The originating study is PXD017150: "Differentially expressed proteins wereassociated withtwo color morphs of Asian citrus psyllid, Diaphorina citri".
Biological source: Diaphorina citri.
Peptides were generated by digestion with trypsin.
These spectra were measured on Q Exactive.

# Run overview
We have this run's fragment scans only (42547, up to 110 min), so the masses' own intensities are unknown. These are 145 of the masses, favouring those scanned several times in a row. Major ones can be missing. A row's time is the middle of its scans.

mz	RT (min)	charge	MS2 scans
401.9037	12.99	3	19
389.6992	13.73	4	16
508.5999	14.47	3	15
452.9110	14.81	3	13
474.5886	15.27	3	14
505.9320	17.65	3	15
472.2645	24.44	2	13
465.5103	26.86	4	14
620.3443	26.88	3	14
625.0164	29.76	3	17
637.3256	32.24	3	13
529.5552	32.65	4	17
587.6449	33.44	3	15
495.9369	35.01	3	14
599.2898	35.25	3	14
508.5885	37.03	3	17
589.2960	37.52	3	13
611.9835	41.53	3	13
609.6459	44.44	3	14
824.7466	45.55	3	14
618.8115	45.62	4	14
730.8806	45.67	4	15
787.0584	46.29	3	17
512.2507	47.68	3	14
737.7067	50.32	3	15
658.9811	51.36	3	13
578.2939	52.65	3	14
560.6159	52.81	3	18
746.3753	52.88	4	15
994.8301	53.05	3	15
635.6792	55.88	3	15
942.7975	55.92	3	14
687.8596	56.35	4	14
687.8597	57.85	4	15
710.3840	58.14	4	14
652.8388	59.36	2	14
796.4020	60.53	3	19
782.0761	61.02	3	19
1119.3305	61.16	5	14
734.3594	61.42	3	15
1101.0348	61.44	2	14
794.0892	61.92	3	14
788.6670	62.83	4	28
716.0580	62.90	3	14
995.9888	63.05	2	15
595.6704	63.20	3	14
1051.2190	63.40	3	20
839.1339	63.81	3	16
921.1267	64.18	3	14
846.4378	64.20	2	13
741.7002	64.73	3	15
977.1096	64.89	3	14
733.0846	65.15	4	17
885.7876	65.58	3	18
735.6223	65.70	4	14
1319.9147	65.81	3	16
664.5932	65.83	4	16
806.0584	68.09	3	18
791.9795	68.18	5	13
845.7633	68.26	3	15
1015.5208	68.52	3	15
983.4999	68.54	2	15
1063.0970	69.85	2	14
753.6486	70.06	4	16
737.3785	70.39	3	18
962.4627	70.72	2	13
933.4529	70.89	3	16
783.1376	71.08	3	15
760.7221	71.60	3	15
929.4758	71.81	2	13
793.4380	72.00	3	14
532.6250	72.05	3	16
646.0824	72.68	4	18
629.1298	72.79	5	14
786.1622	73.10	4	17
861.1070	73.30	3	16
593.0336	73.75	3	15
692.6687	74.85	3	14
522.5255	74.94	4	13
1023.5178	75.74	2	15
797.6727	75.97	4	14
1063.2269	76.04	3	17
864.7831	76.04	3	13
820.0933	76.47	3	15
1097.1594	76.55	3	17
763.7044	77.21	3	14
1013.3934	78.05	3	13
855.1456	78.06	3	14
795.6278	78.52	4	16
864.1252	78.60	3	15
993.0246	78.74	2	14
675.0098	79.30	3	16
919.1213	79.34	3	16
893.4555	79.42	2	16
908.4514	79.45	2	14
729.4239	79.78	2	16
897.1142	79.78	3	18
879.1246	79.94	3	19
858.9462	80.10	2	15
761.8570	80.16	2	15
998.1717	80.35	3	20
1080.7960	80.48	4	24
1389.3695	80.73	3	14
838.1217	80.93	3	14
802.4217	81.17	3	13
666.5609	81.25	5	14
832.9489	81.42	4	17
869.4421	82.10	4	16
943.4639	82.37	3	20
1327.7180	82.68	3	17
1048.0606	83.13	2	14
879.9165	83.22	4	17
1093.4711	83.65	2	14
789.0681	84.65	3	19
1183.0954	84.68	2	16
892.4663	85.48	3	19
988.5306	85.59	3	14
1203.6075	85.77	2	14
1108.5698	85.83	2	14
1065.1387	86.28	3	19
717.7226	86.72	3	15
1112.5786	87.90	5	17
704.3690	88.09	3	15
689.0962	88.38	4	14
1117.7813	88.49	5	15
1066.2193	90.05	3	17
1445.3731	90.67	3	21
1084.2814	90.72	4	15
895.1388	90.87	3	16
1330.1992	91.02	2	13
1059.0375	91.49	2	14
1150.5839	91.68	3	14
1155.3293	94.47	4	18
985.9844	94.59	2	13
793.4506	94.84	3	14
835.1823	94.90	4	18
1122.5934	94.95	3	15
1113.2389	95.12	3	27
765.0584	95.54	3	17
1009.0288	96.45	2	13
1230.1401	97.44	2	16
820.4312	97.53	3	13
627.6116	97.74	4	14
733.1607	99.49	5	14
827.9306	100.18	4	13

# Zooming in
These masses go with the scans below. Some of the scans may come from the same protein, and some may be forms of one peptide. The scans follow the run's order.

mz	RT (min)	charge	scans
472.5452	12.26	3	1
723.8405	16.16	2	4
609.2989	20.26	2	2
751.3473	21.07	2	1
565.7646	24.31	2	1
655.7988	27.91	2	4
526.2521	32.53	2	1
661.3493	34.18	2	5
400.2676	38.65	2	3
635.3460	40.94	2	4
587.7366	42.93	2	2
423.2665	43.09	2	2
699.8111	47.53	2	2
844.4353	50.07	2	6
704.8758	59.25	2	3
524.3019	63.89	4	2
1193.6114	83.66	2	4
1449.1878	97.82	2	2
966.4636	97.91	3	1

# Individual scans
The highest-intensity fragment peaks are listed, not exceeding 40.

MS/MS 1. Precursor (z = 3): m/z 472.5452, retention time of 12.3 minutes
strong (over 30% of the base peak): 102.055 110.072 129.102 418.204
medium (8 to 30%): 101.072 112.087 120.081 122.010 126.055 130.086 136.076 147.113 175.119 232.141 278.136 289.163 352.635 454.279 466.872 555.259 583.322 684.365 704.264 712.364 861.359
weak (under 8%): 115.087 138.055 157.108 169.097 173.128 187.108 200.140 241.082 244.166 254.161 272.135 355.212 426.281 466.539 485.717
Putative IDs: {"RPTVEEC(mmts)HENR": "very strong"}
Fragment assignments: 110.072 (H immonium); 102.055 (E immonium); 418.204 (y3); 278.136 (y4++); 289.163 (y2); 712.364 (b6); 583.322 (b5); 175.119 (y1); 352.635 (y5++); 454.279 (b4); 555.259 (y4); 704.264 (y5); 861.359 (b7); 466.872 (p-NH3+++); 112.087 (R-NH3 immonium); 684.365 (a6); 426.281 (a4); 272.135 (y2-NH3); 466.539 (p-H2O+++); 157.108 (y1-H2O); 355.212 (b3); 254.161 (b2)

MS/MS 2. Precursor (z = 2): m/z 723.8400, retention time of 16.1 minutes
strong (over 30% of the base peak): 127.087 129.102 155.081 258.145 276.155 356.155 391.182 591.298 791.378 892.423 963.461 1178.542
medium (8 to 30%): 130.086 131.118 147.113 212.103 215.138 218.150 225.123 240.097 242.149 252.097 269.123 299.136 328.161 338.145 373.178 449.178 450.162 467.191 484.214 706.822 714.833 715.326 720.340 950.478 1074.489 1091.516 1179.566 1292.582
Putative IDs: {"GPNSQATAESLDEK": "very strong"}
Fragment assignments: 963.461 (y9); 127.087 (a2); 892.423 (y8); 276.155 (y2); 155.081 (b2); 391.182 (y3); 591.298 (y5); 791.378 (y7); 129.102 (y1-H2O); 258.145 (y2-H2O); 356.155 (b4); 1178.542 (y11); 269.123 (b3); 147.113 (y1); 212.103 (internal-PN); 715.326 (p-NH3++); 467.191 (b5-NH3); 720.340 (y6); 130.086 (y1-NH3); 1091.516 (y10); 484.214 (b5); 338.145 (b4-H2O); 328.161 (a4); 299.136 (internal-PNS); 252.097 (b3-NH3); 1074.489 (y10-NH3); 714.833 (p-H2O++)

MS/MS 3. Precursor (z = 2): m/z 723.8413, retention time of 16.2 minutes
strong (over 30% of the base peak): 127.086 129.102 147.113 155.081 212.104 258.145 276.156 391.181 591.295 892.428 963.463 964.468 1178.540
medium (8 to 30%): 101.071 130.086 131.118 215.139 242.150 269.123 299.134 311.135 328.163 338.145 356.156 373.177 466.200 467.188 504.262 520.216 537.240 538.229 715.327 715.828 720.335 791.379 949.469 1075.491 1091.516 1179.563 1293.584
The same precursor as scan 2 and at about the same time. Shared peaks include that scan's y3, y5, y6, y7, y8, y9, y10 and y11.
Putative IDs: {"GPNSQATAESLDEK": "very strong"}
Fragment assignments: 127.086 (a2); 964.468 (y9 iso1); 276.156 (y2); 963.463 (y9); 155.081 (b2); 892.428 (y8); 258.145 (y2-H2O); 147.113 (y1); 591.295 (y5); 212.104 (internal-PN); 129.102 (y1-H2O); 391.181 (y3); 1178.540 (y11); 356.156 (b4); 269.123 (b3); 791.379 (y7); 130.086 (y1-NH3); 373.177 (y3-H2O); 715.828 (p-NH3++ iso1); 720.335 (y6); 1091.516 (y10); 338.145 (b4-H2O); 467.188 (b5-NH3); 538.229 (b6-NH3); 504.262 (y4); 299.134 (internal-PNS); 537.240 (b6-H2O); 328.163 (a4); 466.200 (b5-H2O); 101.071 (Q immonium); 715.327 (p-NH3++)

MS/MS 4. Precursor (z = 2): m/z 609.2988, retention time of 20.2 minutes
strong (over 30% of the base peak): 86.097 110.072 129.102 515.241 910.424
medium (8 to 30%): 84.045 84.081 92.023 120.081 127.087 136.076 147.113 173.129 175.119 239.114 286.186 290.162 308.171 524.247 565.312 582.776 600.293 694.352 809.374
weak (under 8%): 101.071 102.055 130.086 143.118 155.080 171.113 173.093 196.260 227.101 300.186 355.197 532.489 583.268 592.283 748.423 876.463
Putative IDs: {"GLHTDEINYR": "very strong"}
Fragment assignments: 110.072 (H immonium); 910.424 (y7); 515.241 (y8-H2O++); 86.097 (L/I immonium); 524.247 (b5); 290.162 (b3-H2O); 809.374 (y6); 308.171 (b3); 136.076 (Y immonium); 175.119 (y1); 694.352 (y5); 600.293 (p-H2O++); 239.114 (internal-HT); 565.312 (y4); 84.045 (E-H2O immonium); 143.118 (a2); 171.113 (b2); 102.055 (E immonium)

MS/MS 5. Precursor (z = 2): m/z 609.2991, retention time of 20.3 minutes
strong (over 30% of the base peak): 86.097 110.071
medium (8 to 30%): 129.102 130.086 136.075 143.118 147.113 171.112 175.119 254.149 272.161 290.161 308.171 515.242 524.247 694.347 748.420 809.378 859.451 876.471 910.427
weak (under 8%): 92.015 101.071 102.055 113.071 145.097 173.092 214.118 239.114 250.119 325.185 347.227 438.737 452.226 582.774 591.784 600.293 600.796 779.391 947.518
Same precursor as scan 4 and at about the same time. Recurring here: scan 4's b2, b3, b5, y1, y5, y6 and y7.
Putative IDs: {"GLHTDEINYR": "very strong"}
Fragment assignments: 110.071 (H immonium); 86.097 (L/I immonium); 910.427 (y7); 515.242 (y8-H2O++); 524.247 (b5); 290.161 (b3-H2O); 809.378 (y6); 175.119 (y1); 143.118 (a2); 308.171 (b3); 136.075 (Y immonium); 694.347 (y5); 171.112 (b2); 600.796 (p-H2O++ iso1); 600.293 (p-H2O++); 239.114 (internal-HT); 102.055 (E immonium); 452.226 (y3)

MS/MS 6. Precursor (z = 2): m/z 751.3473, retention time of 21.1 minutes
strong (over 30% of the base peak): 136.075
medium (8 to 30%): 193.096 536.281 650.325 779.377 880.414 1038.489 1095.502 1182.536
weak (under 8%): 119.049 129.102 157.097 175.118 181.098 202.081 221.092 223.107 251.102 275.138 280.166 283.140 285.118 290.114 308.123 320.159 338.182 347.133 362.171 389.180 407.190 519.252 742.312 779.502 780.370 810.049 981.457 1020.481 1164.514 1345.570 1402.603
Putative IDs: {"VGYSGGTTENPTYR": "very strong"}
Fragment assignments: 136.075 (Y immonium); 1095.502 (y10); 1182.536 (y11); 536.281 (y4); 650.325 (y5); 880.414 (y7); 1038.489 (y9); 193.096 (internal-GY-CO); 175.118 (y1); 981.457 (y8); 157.097 (b2); 320.159 (b3); 308.123 (internal-GYS); 251.102 (internal-YS); 223.107 (internal-YS-CO); 1164.514 (b12); 221.092 (internal-GY); 338.182 (y2); 389.180 (b4-H2O); 129.102 (a2); 290.114 (internal-GYS-H2O); 407.190 (b4); 362.171 (internal-PTY); 519.252 (y4-NH3); 1020.481 (y9-H2O); 202.081 (internal-SGG)

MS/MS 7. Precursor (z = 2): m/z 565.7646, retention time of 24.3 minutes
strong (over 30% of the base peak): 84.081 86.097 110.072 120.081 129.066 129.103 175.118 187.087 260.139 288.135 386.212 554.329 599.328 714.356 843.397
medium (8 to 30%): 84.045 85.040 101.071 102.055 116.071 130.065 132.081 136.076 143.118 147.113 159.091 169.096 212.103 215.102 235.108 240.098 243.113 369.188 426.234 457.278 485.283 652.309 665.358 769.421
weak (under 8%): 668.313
Putative IDs: {"TWEDNVPNR": "very strong"}
Fragment assignments: 843.397 (y7); 260.139 (a2); 386.212 (y3); 288.135 (b2); 714.356 (y6); 175.118 (y1); 599.328 (y5); 84.045 (E-H2O immonium); 159.091 (W immonium); 102.055 (E immonium); 369.188 (y3-NH3); 485.283 (y4)

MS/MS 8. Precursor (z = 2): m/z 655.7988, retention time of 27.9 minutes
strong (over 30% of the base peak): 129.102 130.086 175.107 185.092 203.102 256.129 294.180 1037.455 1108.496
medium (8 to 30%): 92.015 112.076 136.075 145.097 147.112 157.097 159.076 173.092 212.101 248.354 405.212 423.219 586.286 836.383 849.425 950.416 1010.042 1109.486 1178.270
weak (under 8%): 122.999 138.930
Putative IDs: {"TTASNSYYEFK": "very strong"}
Fragment assignments: 130.086 (y1-NH3); 185.092 (b2-H2O); 175.107 (a2); 203.102 (b2); 1037.455 (y8); 1108.496 (y9); 294.180 (y2); 256.129 (b3-H2O); 129.102 (y1-H2O); 836.383 (y6); 586.286 (y4); 950.416 (y7); 147.112 (y1); 136.075 (Y immonium); 173.092 (internal-TA); 423.219 (y3); 159.076 (internal-AS); 145.097 (internal-TA-CO); 405.212 (y3-H2O)

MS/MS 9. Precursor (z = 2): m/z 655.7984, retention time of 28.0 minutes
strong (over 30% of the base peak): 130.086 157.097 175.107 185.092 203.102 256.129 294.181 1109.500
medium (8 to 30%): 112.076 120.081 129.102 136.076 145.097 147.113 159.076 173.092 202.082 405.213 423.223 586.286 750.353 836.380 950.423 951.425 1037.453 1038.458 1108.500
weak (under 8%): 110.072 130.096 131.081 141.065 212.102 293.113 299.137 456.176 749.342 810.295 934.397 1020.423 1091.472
Same precursor as scan 8 and at about the same time. The peaks in common include that scan's y1, y2, y3, y4, y6, y7, y8 and y9.
Putative IDs: {"TTASNSYYEFK": "very strong"}
Fragment assignments: 130.086 (y1-NH3); 175.107 (a2); 185.092 (b2-H2O); 203.102 (b2); 294.181 (y2); 256.129 (b3-H2O); 129.102 (y1-H2O); 136.076 (Y immonium); 147.113 (y1); 1108.500 (y9); 1037.453 (y8); 145.097 (internal-TA-CO); 159.076 (internal-AS); 836.380 (y6); 405.213 (y3-H2O); 120.081 (F immonium); 586.286 (y4); 951.425 (y7 iso1); 423.223 (y3); 950.423 (y7); 173.092 (internal-TA); 202.082 (internal-SN); 141.065 (internal-AS-H2O); 293.113 (internal-YE); 749.342 (y5); 131.081 (internal-AS-CO); 1020.423 (y8-NH3); 456.176 (internal-YYE); 1091.472 (y9-NH3)

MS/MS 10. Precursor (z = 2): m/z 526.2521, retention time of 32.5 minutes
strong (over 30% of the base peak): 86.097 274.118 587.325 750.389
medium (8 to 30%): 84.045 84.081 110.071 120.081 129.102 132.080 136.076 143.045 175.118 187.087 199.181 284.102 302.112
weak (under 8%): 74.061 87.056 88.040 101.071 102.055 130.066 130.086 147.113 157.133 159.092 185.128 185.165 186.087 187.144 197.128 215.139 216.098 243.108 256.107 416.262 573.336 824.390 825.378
Putative IDs: {"DWYGNAAVR": "very strong"}
Fragment assignments: 274.118 (a2); 750.389 (y7); 587.325 (y6); 136.076 (Y immonium); 302.112 (b2); 284.102 (b2-H2O); 175.118 (y1); 159.092 (W immonium); 87.056 (N immonium); 88.040 (a1); 243.108 (internal-GNA); 416.262 (y4)

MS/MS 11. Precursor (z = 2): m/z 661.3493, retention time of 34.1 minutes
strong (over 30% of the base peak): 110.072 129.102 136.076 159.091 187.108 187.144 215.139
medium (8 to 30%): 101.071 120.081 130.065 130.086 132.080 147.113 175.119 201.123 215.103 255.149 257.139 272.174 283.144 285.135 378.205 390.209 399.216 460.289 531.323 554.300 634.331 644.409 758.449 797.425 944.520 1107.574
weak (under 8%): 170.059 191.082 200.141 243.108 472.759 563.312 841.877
Putative IDs: {"TLYFHPLSSTR": "very strong"}
Fragment assignments: 136.076 (Y immonium); 187.144 (a2); 110.072 (H immonium); 215.139 (b2); 797.425 (y7); 399.216 (y7++); 285.135 (internal-FH); 390.209 (y7-H2O++); 120.081 (F immonium); 175.119 (y1); 257.139 (internal-FH-CO); 201.123 (internal-LS); 378.205 (b3); 563.312 (y5)

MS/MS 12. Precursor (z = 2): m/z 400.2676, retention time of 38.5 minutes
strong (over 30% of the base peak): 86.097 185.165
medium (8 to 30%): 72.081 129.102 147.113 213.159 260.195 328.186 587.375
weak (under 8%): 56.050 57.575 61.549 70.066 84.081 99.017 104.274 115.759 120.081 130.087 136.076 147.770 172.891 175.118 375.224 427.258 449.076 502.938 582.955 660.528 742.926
Putative IDs: {"VIDVLIK": "moderate", "IVVDLLK": "very weak"}
Another sequence also explains some of the peaks.
Fragment assignments for the leading candidate: 86.097 (L/I immonium); 185.165 (a2); 72.081 (V immonium); 260.195 (y2); 213.159 (b2); 328.186 (b3); 129.102 (y1-H2O); 587.375 (y5); 147.113 (y1); 84.081 (K-NH3 immonium); 130.087 (y1-NH3); 427.258 (b4)

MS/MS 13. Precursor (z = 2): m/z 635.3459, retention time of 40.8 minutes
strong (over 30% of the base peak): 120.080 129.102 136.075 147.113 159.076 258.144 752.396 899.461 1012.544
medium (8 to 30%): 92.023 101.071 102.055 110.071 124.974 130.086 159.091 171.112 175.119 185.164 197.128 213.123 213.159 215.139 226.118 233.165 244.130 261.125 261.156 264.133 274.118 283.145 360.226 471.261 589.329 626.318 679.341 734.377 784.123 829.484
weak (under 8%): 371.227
Putative IDs: {"TGVLFYTQVNK": "very strong"}
Fragment assignments: 258.144 (b3); 129.102 (y1-H2O); 159.076 (b2); 899.461 (y7); 752.396 (y6); 1012.544 (y8); 120.080 (F immonium); 147.113 (y1); 136.075 (Y immonium); 261.156 (y2); 185.164 (internal-VL-CO); 589.329 (y5); 101.071 (Q immonium); 360.226 (y3); 213.159 (internal-VL); 130.086 (y1-NH3); 734.377 (y6-H2O); 244.130 (y2-NH3); 371.227 (b4)

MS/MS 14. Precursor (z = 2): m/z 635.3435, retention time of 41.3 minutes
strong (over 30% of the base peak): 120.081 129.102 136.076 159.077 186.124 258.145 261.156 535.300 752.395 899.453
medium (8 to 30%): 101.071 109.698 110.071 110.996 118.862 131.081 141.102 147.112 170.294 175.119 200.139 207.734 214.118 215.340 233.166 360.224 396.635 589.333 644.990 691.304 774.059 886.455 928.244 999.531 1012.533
Same precursor as scan 13. Recurring here: scan 13's b3, y1, y2, y3, y5, y6, y7 and y8.
Putative IDs: {"TGVLFYTQVNK": "very strong"}
Fragment assignments: 258.145 (b3); 899.453 (y7); 752.395 (y6); 261.156 (y2); 129.102 (y1-H2O); 120.081 (F immonium); 159.077 (b2); 186.124 (internal-VN-CO); 136.076 (Y immonium); 589.333 (y5); 1012.533 (y8); 147.112 (y1); 214.118 (internal-VN); 360.224 (y3); 101.071 (Q immonium); 131.081 (a2)

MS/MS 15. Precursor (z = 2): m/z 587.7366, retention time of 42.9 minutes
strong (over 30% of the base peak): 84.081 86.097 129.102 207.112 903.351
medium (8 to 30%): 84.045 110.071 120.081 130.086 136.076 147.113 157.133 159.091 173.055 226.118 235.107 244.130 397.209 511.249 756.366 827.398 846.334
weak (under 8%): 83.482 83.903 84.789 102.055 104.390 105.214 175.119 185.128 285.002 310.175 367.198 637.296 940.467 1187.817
Putative IDs: {"DGVGC(mmts)WNSYK": "very strong"}
Fragment assignments: 129.102 (y1-H2O); 903.351 (y7); 84.081 (K-NH3 immonium); 136.076 (Y immonium); 173.055 (b2); 147.113 (y1); 159.091 (W immonium); 244.130 (a3); 511.249 (y4); 130.086 (y1-NH3); 846.334 (y6); 397.209 (y3); 310.175 (y2)

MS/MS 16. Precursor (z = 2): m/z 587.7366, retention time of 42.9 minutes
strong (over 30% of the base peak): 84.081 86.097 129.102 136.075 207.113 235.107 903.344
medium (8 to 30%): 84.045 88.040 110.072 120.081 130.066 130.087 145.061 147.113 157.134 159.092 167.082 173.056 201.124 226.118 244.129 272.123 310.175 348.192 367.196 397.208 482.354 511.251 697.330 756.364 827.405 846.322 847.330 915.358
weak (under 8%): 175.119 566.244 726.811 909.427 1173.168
Same precursor as scan 15 and at about the same time. The peaks in common include that scan's b2, y1, y2, y3, y4, y6 and y7.
Putative IDs: {"DGVGC(mmts)WNSYK": "very strong"}
Fragment assignments: 129.102 (y1-H2O); 903.344 (y7); 136.075 (Y immonium); 84.081 (K-NH3 immonium); 159.092 (W immonium); 173.056 (b2); 147.113 (y1); 130.087 (y1-NH3); 697.330 (y5); 511.251 (y4); 145.061 (a2); 88.040 (a1); 244.129 (a3); 310.175 (y2); 846.322 (y6); 272.123 (b3); 397.208 (y3)

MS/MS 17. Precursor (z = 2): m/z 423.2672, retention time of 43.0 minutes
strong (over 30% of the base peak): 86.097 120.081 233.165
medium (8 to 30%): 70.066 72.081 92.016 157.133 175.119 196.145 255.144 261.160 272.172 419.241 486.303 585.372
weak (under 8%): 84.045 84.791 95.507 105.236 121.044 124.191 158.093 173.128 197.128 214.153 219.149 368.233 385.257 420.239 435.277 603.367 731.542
Putative IDs: {"LFVTIPR": "very strong"}
Fragment assignments: 86.097 (L/I immonium); 120.081 (F immonium); 233.165 (a2); 585.372 (y5); 72.081 (V immonium); 486.303 (y4); 261.160 (b2); 255.144 (y2-NH3); 70.066 (P immonium); 175.119 (y1); 272.172 (y2); 385.257 (y3); 158.093 (y1-NH3); 368.233 (y3-NH3)

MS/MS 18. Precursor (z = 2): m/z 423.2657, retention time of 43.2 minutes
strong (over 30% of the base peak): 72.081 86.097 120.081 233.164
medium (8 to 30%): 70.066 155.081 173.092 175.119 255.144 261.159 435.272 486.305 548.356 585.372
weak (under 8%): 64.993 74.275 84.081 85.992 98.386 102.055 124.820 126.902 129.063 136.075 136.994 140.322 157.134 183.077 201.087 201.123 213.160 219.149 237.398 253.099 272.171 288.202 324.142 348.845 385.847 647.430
Same precursor as scan 17 and at about the same time. The peaks in common include scan 17's b2, y1, y2, y4 and y5.
Putative IDs: {"LFVTIPR": "strong"}
Fragment assignments: 86.097 (L/I immonium); 120.081 (F immonium); 72.081 (V immonium); 233.164 (a2); 486.305 (y4); 175.119 (y1); 585.372 (y5); 261.159 (b2); 255.144 (y2-NH3); 70.066 (P immonium); 272.171 (y2); 201.123 (internal-VT)

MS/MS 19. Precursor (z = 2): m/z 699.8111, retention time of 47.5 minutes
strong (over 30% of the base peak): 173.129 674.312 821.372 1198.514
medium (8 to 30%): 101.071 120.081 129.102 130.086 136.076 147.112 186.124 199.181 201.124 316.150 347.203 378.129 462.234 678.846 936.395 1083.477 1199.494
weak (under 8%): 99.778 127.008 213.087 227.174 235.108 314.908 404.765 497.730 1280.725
Putative IDs: {"TVDFDFPDDATR": "very strong"}
Fragment assignments: 173.129 (a2); 674.312 (y6); 1198.514 (y10); 821.372 (y7); 201.124 (b2); 936.395 (y8); 316.150 (b3); 120.081 (F immonium); 1083.477 (y9); 347.203 (y3); 462.234 (y4); 378.129 (internal-DFD); 213.087 (internal-PD)

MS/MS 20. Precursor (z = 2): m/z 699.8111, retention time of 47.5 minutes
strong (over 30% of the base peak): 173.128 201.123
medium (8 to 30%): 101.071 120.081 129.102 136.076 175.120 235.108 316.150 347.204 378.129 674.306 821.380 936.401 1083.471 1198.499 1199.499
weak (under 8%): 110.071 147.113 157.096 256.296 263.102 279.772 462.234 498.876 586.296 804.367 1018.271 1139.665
Same precursor as scan 19 and at about the same time. Recurring here: that scan's b3, y3, y4, y6, y7, y8, y9 and y10.
Putative IDs: {"TVDFDFPDDATR": "very strong"}
Fragment assignments: 173.128 (a2); 201.123 (b2); 821.380 (y7); 674.306 (y6); 1199.499 (y10 iso1); 1198.499 (y10); 316.150 (b3); 120.081 (F immonium); 936.401 (y8); 347.204 (y3); 378.129 (internal-DFD); 235.108 (internal-DF-CO); 1083.471 (y9); 175.120 (y1); 263.102 (internal-DF); 462.234 (y4); 804.367 (b7-H2O)

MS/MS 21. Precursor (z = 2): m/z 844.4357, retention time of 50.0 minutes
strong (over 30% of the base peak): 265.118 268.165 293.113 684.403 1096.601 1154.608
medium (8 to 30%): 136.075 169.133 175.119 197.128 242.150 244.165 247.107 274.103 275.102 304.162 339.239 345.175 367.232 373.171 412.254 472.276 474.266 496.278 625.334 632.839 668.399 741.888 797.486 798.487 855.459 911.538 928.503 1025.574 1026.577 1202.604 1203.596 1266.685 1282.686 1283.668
Putative IDs: {"EYIQENNLPLGLER": "very strong"}
Fragment assignments: 684.403 (y6); 268.165 (internal-PLG); 265.118 (a2); 293.113 (b2); 1154.608 (y10); 1026.577 (y9 iso1); 1025.574 (y9); 175.119 (y1); 136.075 (Y immonium); 474.266 (y4); 911.538 (y8); 304.162 (y2); 275.102 (b2-H2O); 797.486 (y7); 632.839 (y11-H2O++)

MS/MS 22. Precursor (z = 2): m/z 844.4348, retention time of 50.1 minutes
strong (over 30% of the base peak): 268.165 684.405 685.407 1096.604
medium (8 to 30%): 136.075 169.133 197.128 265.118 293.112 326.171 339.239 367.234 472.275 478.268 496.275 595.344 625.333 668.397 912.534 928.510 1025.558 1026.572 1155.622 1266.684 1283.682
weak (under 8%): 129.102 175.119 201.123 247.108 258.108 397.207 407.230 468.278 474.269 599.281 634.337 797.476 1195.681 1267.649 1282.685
Same precursor as scan 21 and at about the same time. The peaks in common include that scan's b2, y1, y4, y6, y7 and y9.
Putative IDs: {"EYIQENNLPLGLER": "very strong"}
Fragment assignments: 684.405 (y6); 293.112 (b2); 265.118 (a2); 1283.682 (y11 iso1); 136.075 (Y immonium); 1025.558 (y9); 175.119 (y1); 1282.685 (y11); 474.269 (y4); 797.476 (y7)

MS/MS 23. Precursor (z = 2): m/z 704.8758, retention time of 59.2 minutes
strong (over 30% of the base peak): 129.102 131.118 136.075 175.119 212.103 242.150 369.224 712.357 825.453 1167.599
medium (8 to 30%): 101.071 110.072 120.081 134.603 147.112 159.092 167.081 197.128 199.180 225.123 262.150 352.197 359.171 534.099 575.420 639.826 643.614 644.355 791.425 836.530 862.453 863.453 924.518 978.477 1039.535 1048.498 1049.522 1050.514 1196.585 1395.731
Putative IDs: {"LQGADVLSYLSSR": "very strong"}
Fragment assignments: 1167.599 (y11); 825.453 (y7); 242.150 (b2); 712.357 (y6); 175.119 (y1); 136.075 (Y immonium); 1039.535 (y9); 225.123 (b2-NH3); 639.826 (y12-NH3++); 262.150 (y2); 924.518 (y8); 101.071 (Q immonium); 352.197 (b4-H2O)

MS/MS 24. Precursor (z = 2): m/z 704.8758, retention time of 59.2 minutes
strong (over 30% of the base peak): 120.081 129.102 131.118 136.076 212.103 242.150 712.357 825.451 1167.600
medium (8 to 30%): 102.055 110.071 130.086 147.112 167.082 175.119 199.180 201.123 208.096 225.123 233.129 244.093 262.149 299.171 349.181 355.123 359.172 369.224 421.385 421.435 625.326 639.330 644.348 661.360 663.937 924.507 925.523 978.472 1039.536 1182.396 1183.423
The same precursor as scan 23 and at about the same time. The peaks in common include that scan's b2, y1, y2, y6, y7, y8, y9 and y11.
Putative IDs: {"LQGADVLSYLSSR": "very strong"}
Fragment assignments: 1167.600 (y11); 825.451 (y7); 136.076 (Y immonium); 242.150 (b2); 712.357 (y6); 299.171 (b3); 225.123 (b2-NH3); 175.119 (y1); 1039.536 (y9); 349.181 (y3); 201.123 (internal-LS); 244.093 (internal-GAD); 262.149 (y2); 924.507 (y8); 625.326 (y5); 639.330 (y12-H2O++)

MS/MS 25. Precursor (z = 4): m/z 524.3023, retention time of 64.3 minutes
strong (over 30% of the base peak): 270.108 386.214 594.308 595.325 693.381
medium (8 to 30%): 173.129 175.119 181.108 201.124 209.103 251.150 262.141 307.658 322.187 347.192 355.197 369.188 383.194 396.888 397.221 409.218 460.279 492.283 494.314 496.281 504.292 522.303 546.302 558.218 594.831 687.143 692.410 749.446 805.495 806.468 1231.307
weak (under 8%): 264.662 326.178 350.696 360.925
Putative IDs: {"LSIAHLGLTPGDLLVAHPGGR": "very strong"}
Fragment assignments: 386.214 (y4); 594.308 (y6); 693.381 (y7); 270.108 (internal-PGD); 397.221 (y12+++ iso1); 806.468 (y8); 396.888 (y12+++); 692.410 (b7); 594.831 (y12++); 522.303 (b5); 322.187 (internal-IAH); 805.495 (b8); 383.194 (internal-PGDL); 173.129 (a2); 262.141 (y5++); 209.103 (internal-AH); 546.302 (y11++); 347.192 (y7++); 201.124 (b2); 504.292 (b5-H2O); 409.218 (internal-SIAH); 369.188 (y4-NH3); 460.279 (y9++); 251.150 (internal-HL); 175.119 (y1); 181.108 (internal-AH-CO)

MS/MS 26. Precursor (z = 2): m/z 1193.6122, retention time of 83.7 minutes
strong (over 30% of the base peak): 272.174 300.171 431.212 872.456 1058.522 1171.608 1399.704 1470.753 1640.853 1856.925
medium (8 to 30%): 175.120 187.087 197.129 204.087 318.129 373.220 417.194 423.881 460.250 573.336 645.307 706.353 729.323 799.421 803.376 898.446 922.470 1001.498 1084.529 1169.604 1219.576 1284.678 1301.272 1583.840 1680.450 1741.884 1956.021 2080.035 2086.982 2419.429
Putative IDs: {"LWMVDTGLADILGEGNQISTPR": "very strong"}
Fragment assignments: 1058.522 (y10); 300.171 (b2); 1470.753 (y14); 1171.608 (y11); 272.174 (y2); 872.456 (y8); 1640.853 (y16); 431.212 (b3); 1856.925 (y18); 1399.704 (y13); 1741.884 (y17); 460.250 (y4); 1284.678 (y12); 573.336 (y5); 1583.840 (y15); 898.446 (b8-H2O); 1084.529 (b10-H2O); 1001.498 (y9); 175.120 (y1); 1956.021 (y19); 373.220 (y3); 645.307 (b5); 318.129 (internal-WM); 803.376 (b7); 417.194 (internal-WMV)

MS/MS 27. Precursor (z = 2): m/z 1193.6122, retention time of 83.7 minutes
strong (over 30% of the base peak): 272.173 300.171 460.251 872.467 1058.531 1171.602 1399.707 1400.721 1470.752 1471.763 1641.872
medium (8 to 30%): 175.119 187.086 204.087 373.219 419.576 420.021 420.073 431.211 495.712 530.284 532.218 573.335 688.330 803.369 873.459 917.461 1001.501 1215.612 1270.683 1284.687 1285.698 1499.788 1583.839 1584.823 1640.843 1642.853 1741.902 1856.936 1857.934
Same precursor as scan 26 and at about the same time. Recurring here: that scan's y11, y12, y13, y14, y15, y16, y17 and y18.
Putative IDs: {"LWMVDTGLADILGEGNQISTPR": "very strong"}
Fragment assignments: 300.171 (b2); 1058.531 (y10); 1171.602 (y11); 1471.763 (y14 iso1); 272.173 (y2); 1470.752 (y14); 1400.721 (y13 iso1); 872.467 (y8); 460.251 (y4); 1399.707 (y13); 431.211 (b3); 1285.698 (y12 iso1); 1857.934 (y18 iso1); 373.219 (y3); 1640.843 (y16); 573.335 (y5); 1741.902 (y17); 1215.612 (b11); 1001.501 (y9); 1284.687 (y12); 1856.936 (y18); 1583.839 (y15); 175.119 (y1); 803.369 (b7); 530.284 (b4)

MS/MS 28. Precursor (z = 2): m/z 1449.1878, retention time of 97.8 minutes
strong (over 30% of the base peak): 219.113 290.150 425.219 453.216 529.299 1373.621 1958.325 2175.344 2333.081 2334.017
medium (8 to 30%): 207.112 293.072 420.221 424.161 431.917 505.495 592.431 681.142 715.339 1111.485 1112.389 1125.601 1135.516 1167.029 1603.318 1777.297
Putative IDs: {"AFAYIPDLGGFQMIVYDLENNESYK": "weak"}
Fragment assignments: 290.150 (b3); 425.219 (a4); 453.216 (b4); 219.113 (b2); 1373.621 (y11); 1111.485 (y9)

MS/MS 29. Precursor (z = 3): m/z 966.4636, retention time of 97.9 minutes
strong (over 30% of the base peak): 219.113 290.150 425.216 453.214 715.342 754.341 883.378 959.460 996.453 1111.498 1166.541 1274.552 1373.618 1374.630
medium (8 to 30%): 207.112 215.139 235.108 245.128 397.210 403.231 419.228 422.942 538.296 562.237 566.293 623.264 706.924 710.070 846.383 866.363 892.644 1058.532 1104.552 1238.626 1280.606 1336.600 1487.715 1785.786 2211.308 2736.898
Putative IDs: {"AFAYIPDLGGFQMIVYDLENNESYK": "very strong"}
Fragment assignments: 290.150 (b3); 425.216 (a4); 1274.552 (y10); 453.214 (b4); 1111.498 (y9); 754.341 (y6); 219.113 (b2); 1374.630 (y11 iso1); 883.378 (y7); 1373.618 (y11); 1166.541 (y20++); 996.453 (y8); 566.293 (b5); 397.210 (y3); 235.108 (internal-AY); 866.363 (y7-NH3); 207.112 (internal-AY-CO); 623.264 (y5-NH3)

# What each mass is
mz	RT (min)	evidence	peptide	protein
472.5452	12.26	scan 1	RPTVEEC(mmts)HENR	LOW QUALITY PROTEIN: obscurin-like (A0A3Q0IPJ2)
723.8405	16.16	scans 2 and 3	GPNSQATAESLDEK	L-dopachrome tautomerase yellow-f2-like (A0A1S3CYU3)
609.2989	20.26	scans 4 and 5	GLHTDEINYR	L-dopachrome tautomerase yellow-f2-like (A0A1S3CYU3)
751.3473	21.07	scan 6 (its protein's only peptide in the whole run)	VGYSGGTTENPTYR	peptide-methionine (S)-S-oxide reductase (A0A3Q0ILR3) (rests on one peptide)
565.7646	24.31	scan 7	TWEDNVPNR	LOW QUALITY PROTEIN: obscurin-like (A0A3Q0IPJ2)
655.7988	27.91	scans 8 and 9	TTASNSYYEFK	L-dopachrome tautomerase yellow-f2-like (A0A1S3CYU3)
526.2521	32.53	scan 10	DWYGNAAVR	LOW QUALITY PROTEIN: obscurin-like (A0A3Q0IPJ2)
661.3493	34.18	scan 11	TLYFHPLSSTR	L-dopachrome tautomerase yellow-f2-like (A0A1S3CYU3)
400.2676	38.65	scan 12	VIDVLIK (uncertain)	-
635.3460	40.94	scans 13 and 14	TGVLFYTQVNK	L-dopachrome tautomerase yellow-f2-like (A0A1S3CYU3)
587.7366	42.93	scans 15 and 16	DGVGC(mmts)WNSYK	L-dopachrome tautomerase yellow-f2-like (A0A1S3CYU3)
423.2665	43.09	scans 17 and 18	LFVTIPR	L-dopachrome tautomerase yellow-f2-like (A0A1S3CYU3)
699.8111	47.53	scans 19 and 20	TVDFDFPDDATR	L-dopachrome tautomerase yellow-f2-like (A0A1S3CYU3)
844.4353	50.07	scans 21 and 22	EYIQENNLPLGLER	a variant or close relative of L-dopachrome tautomerase yellow-f2-like (A0A1S3CYU3)
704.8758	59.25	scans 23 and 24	LQGADVLSYLSSR	LOW QUALITY PROTEIN: obscurin-like (A0A3Q0IPJ2)
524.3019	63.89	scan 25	LSIAHLGLTPGDLLVAHPGGR	LOW QUALITY PROTEIN: obscurin-like (A0A3Q0IPJ2)
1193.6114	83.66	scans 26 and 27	LWMVDTGLADILGEGNQISTPR	L-dopachrome tautomerase yellow-f2-like (A0A1S3CYU3)
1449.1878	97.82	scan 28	AFAYIPDLGGFQMIVYDLENNESYK (uncertain)	L-dopachrome tautomerase yellow-f2-like (A0A1S3CYU3), if the peptide is right
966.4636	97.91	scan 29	AFAYIPDLGGFQMIVYDLENNESYK	L-dopachrome tautomerase yellow-f2-like (A0A1S3CYU3)

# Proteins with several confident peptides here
- Scans 1, 7, 10, 23, 24 and 25: 5 peptides of LOW QUALITY PROTEIN: obscurin-like (LOC103507575, A0A3Q0IPJ2). These scans cover residues 5016-5036, 5102-5110, 5156-5164, 5404-5416 and 5570-5580 of its 5659 residues.
- Scans 2, 3, 4, 5, 8, 9, 11, 13, 14, 15, 16, 17, 18, 19, 20, 21, 22, 26, 27 and 29: 11 peptides of L-dopachrome tautomerase yellow-f2-like (LOC103507908, A0A1S3CYU3) or of its close relatives. Scan 28 may belong here too.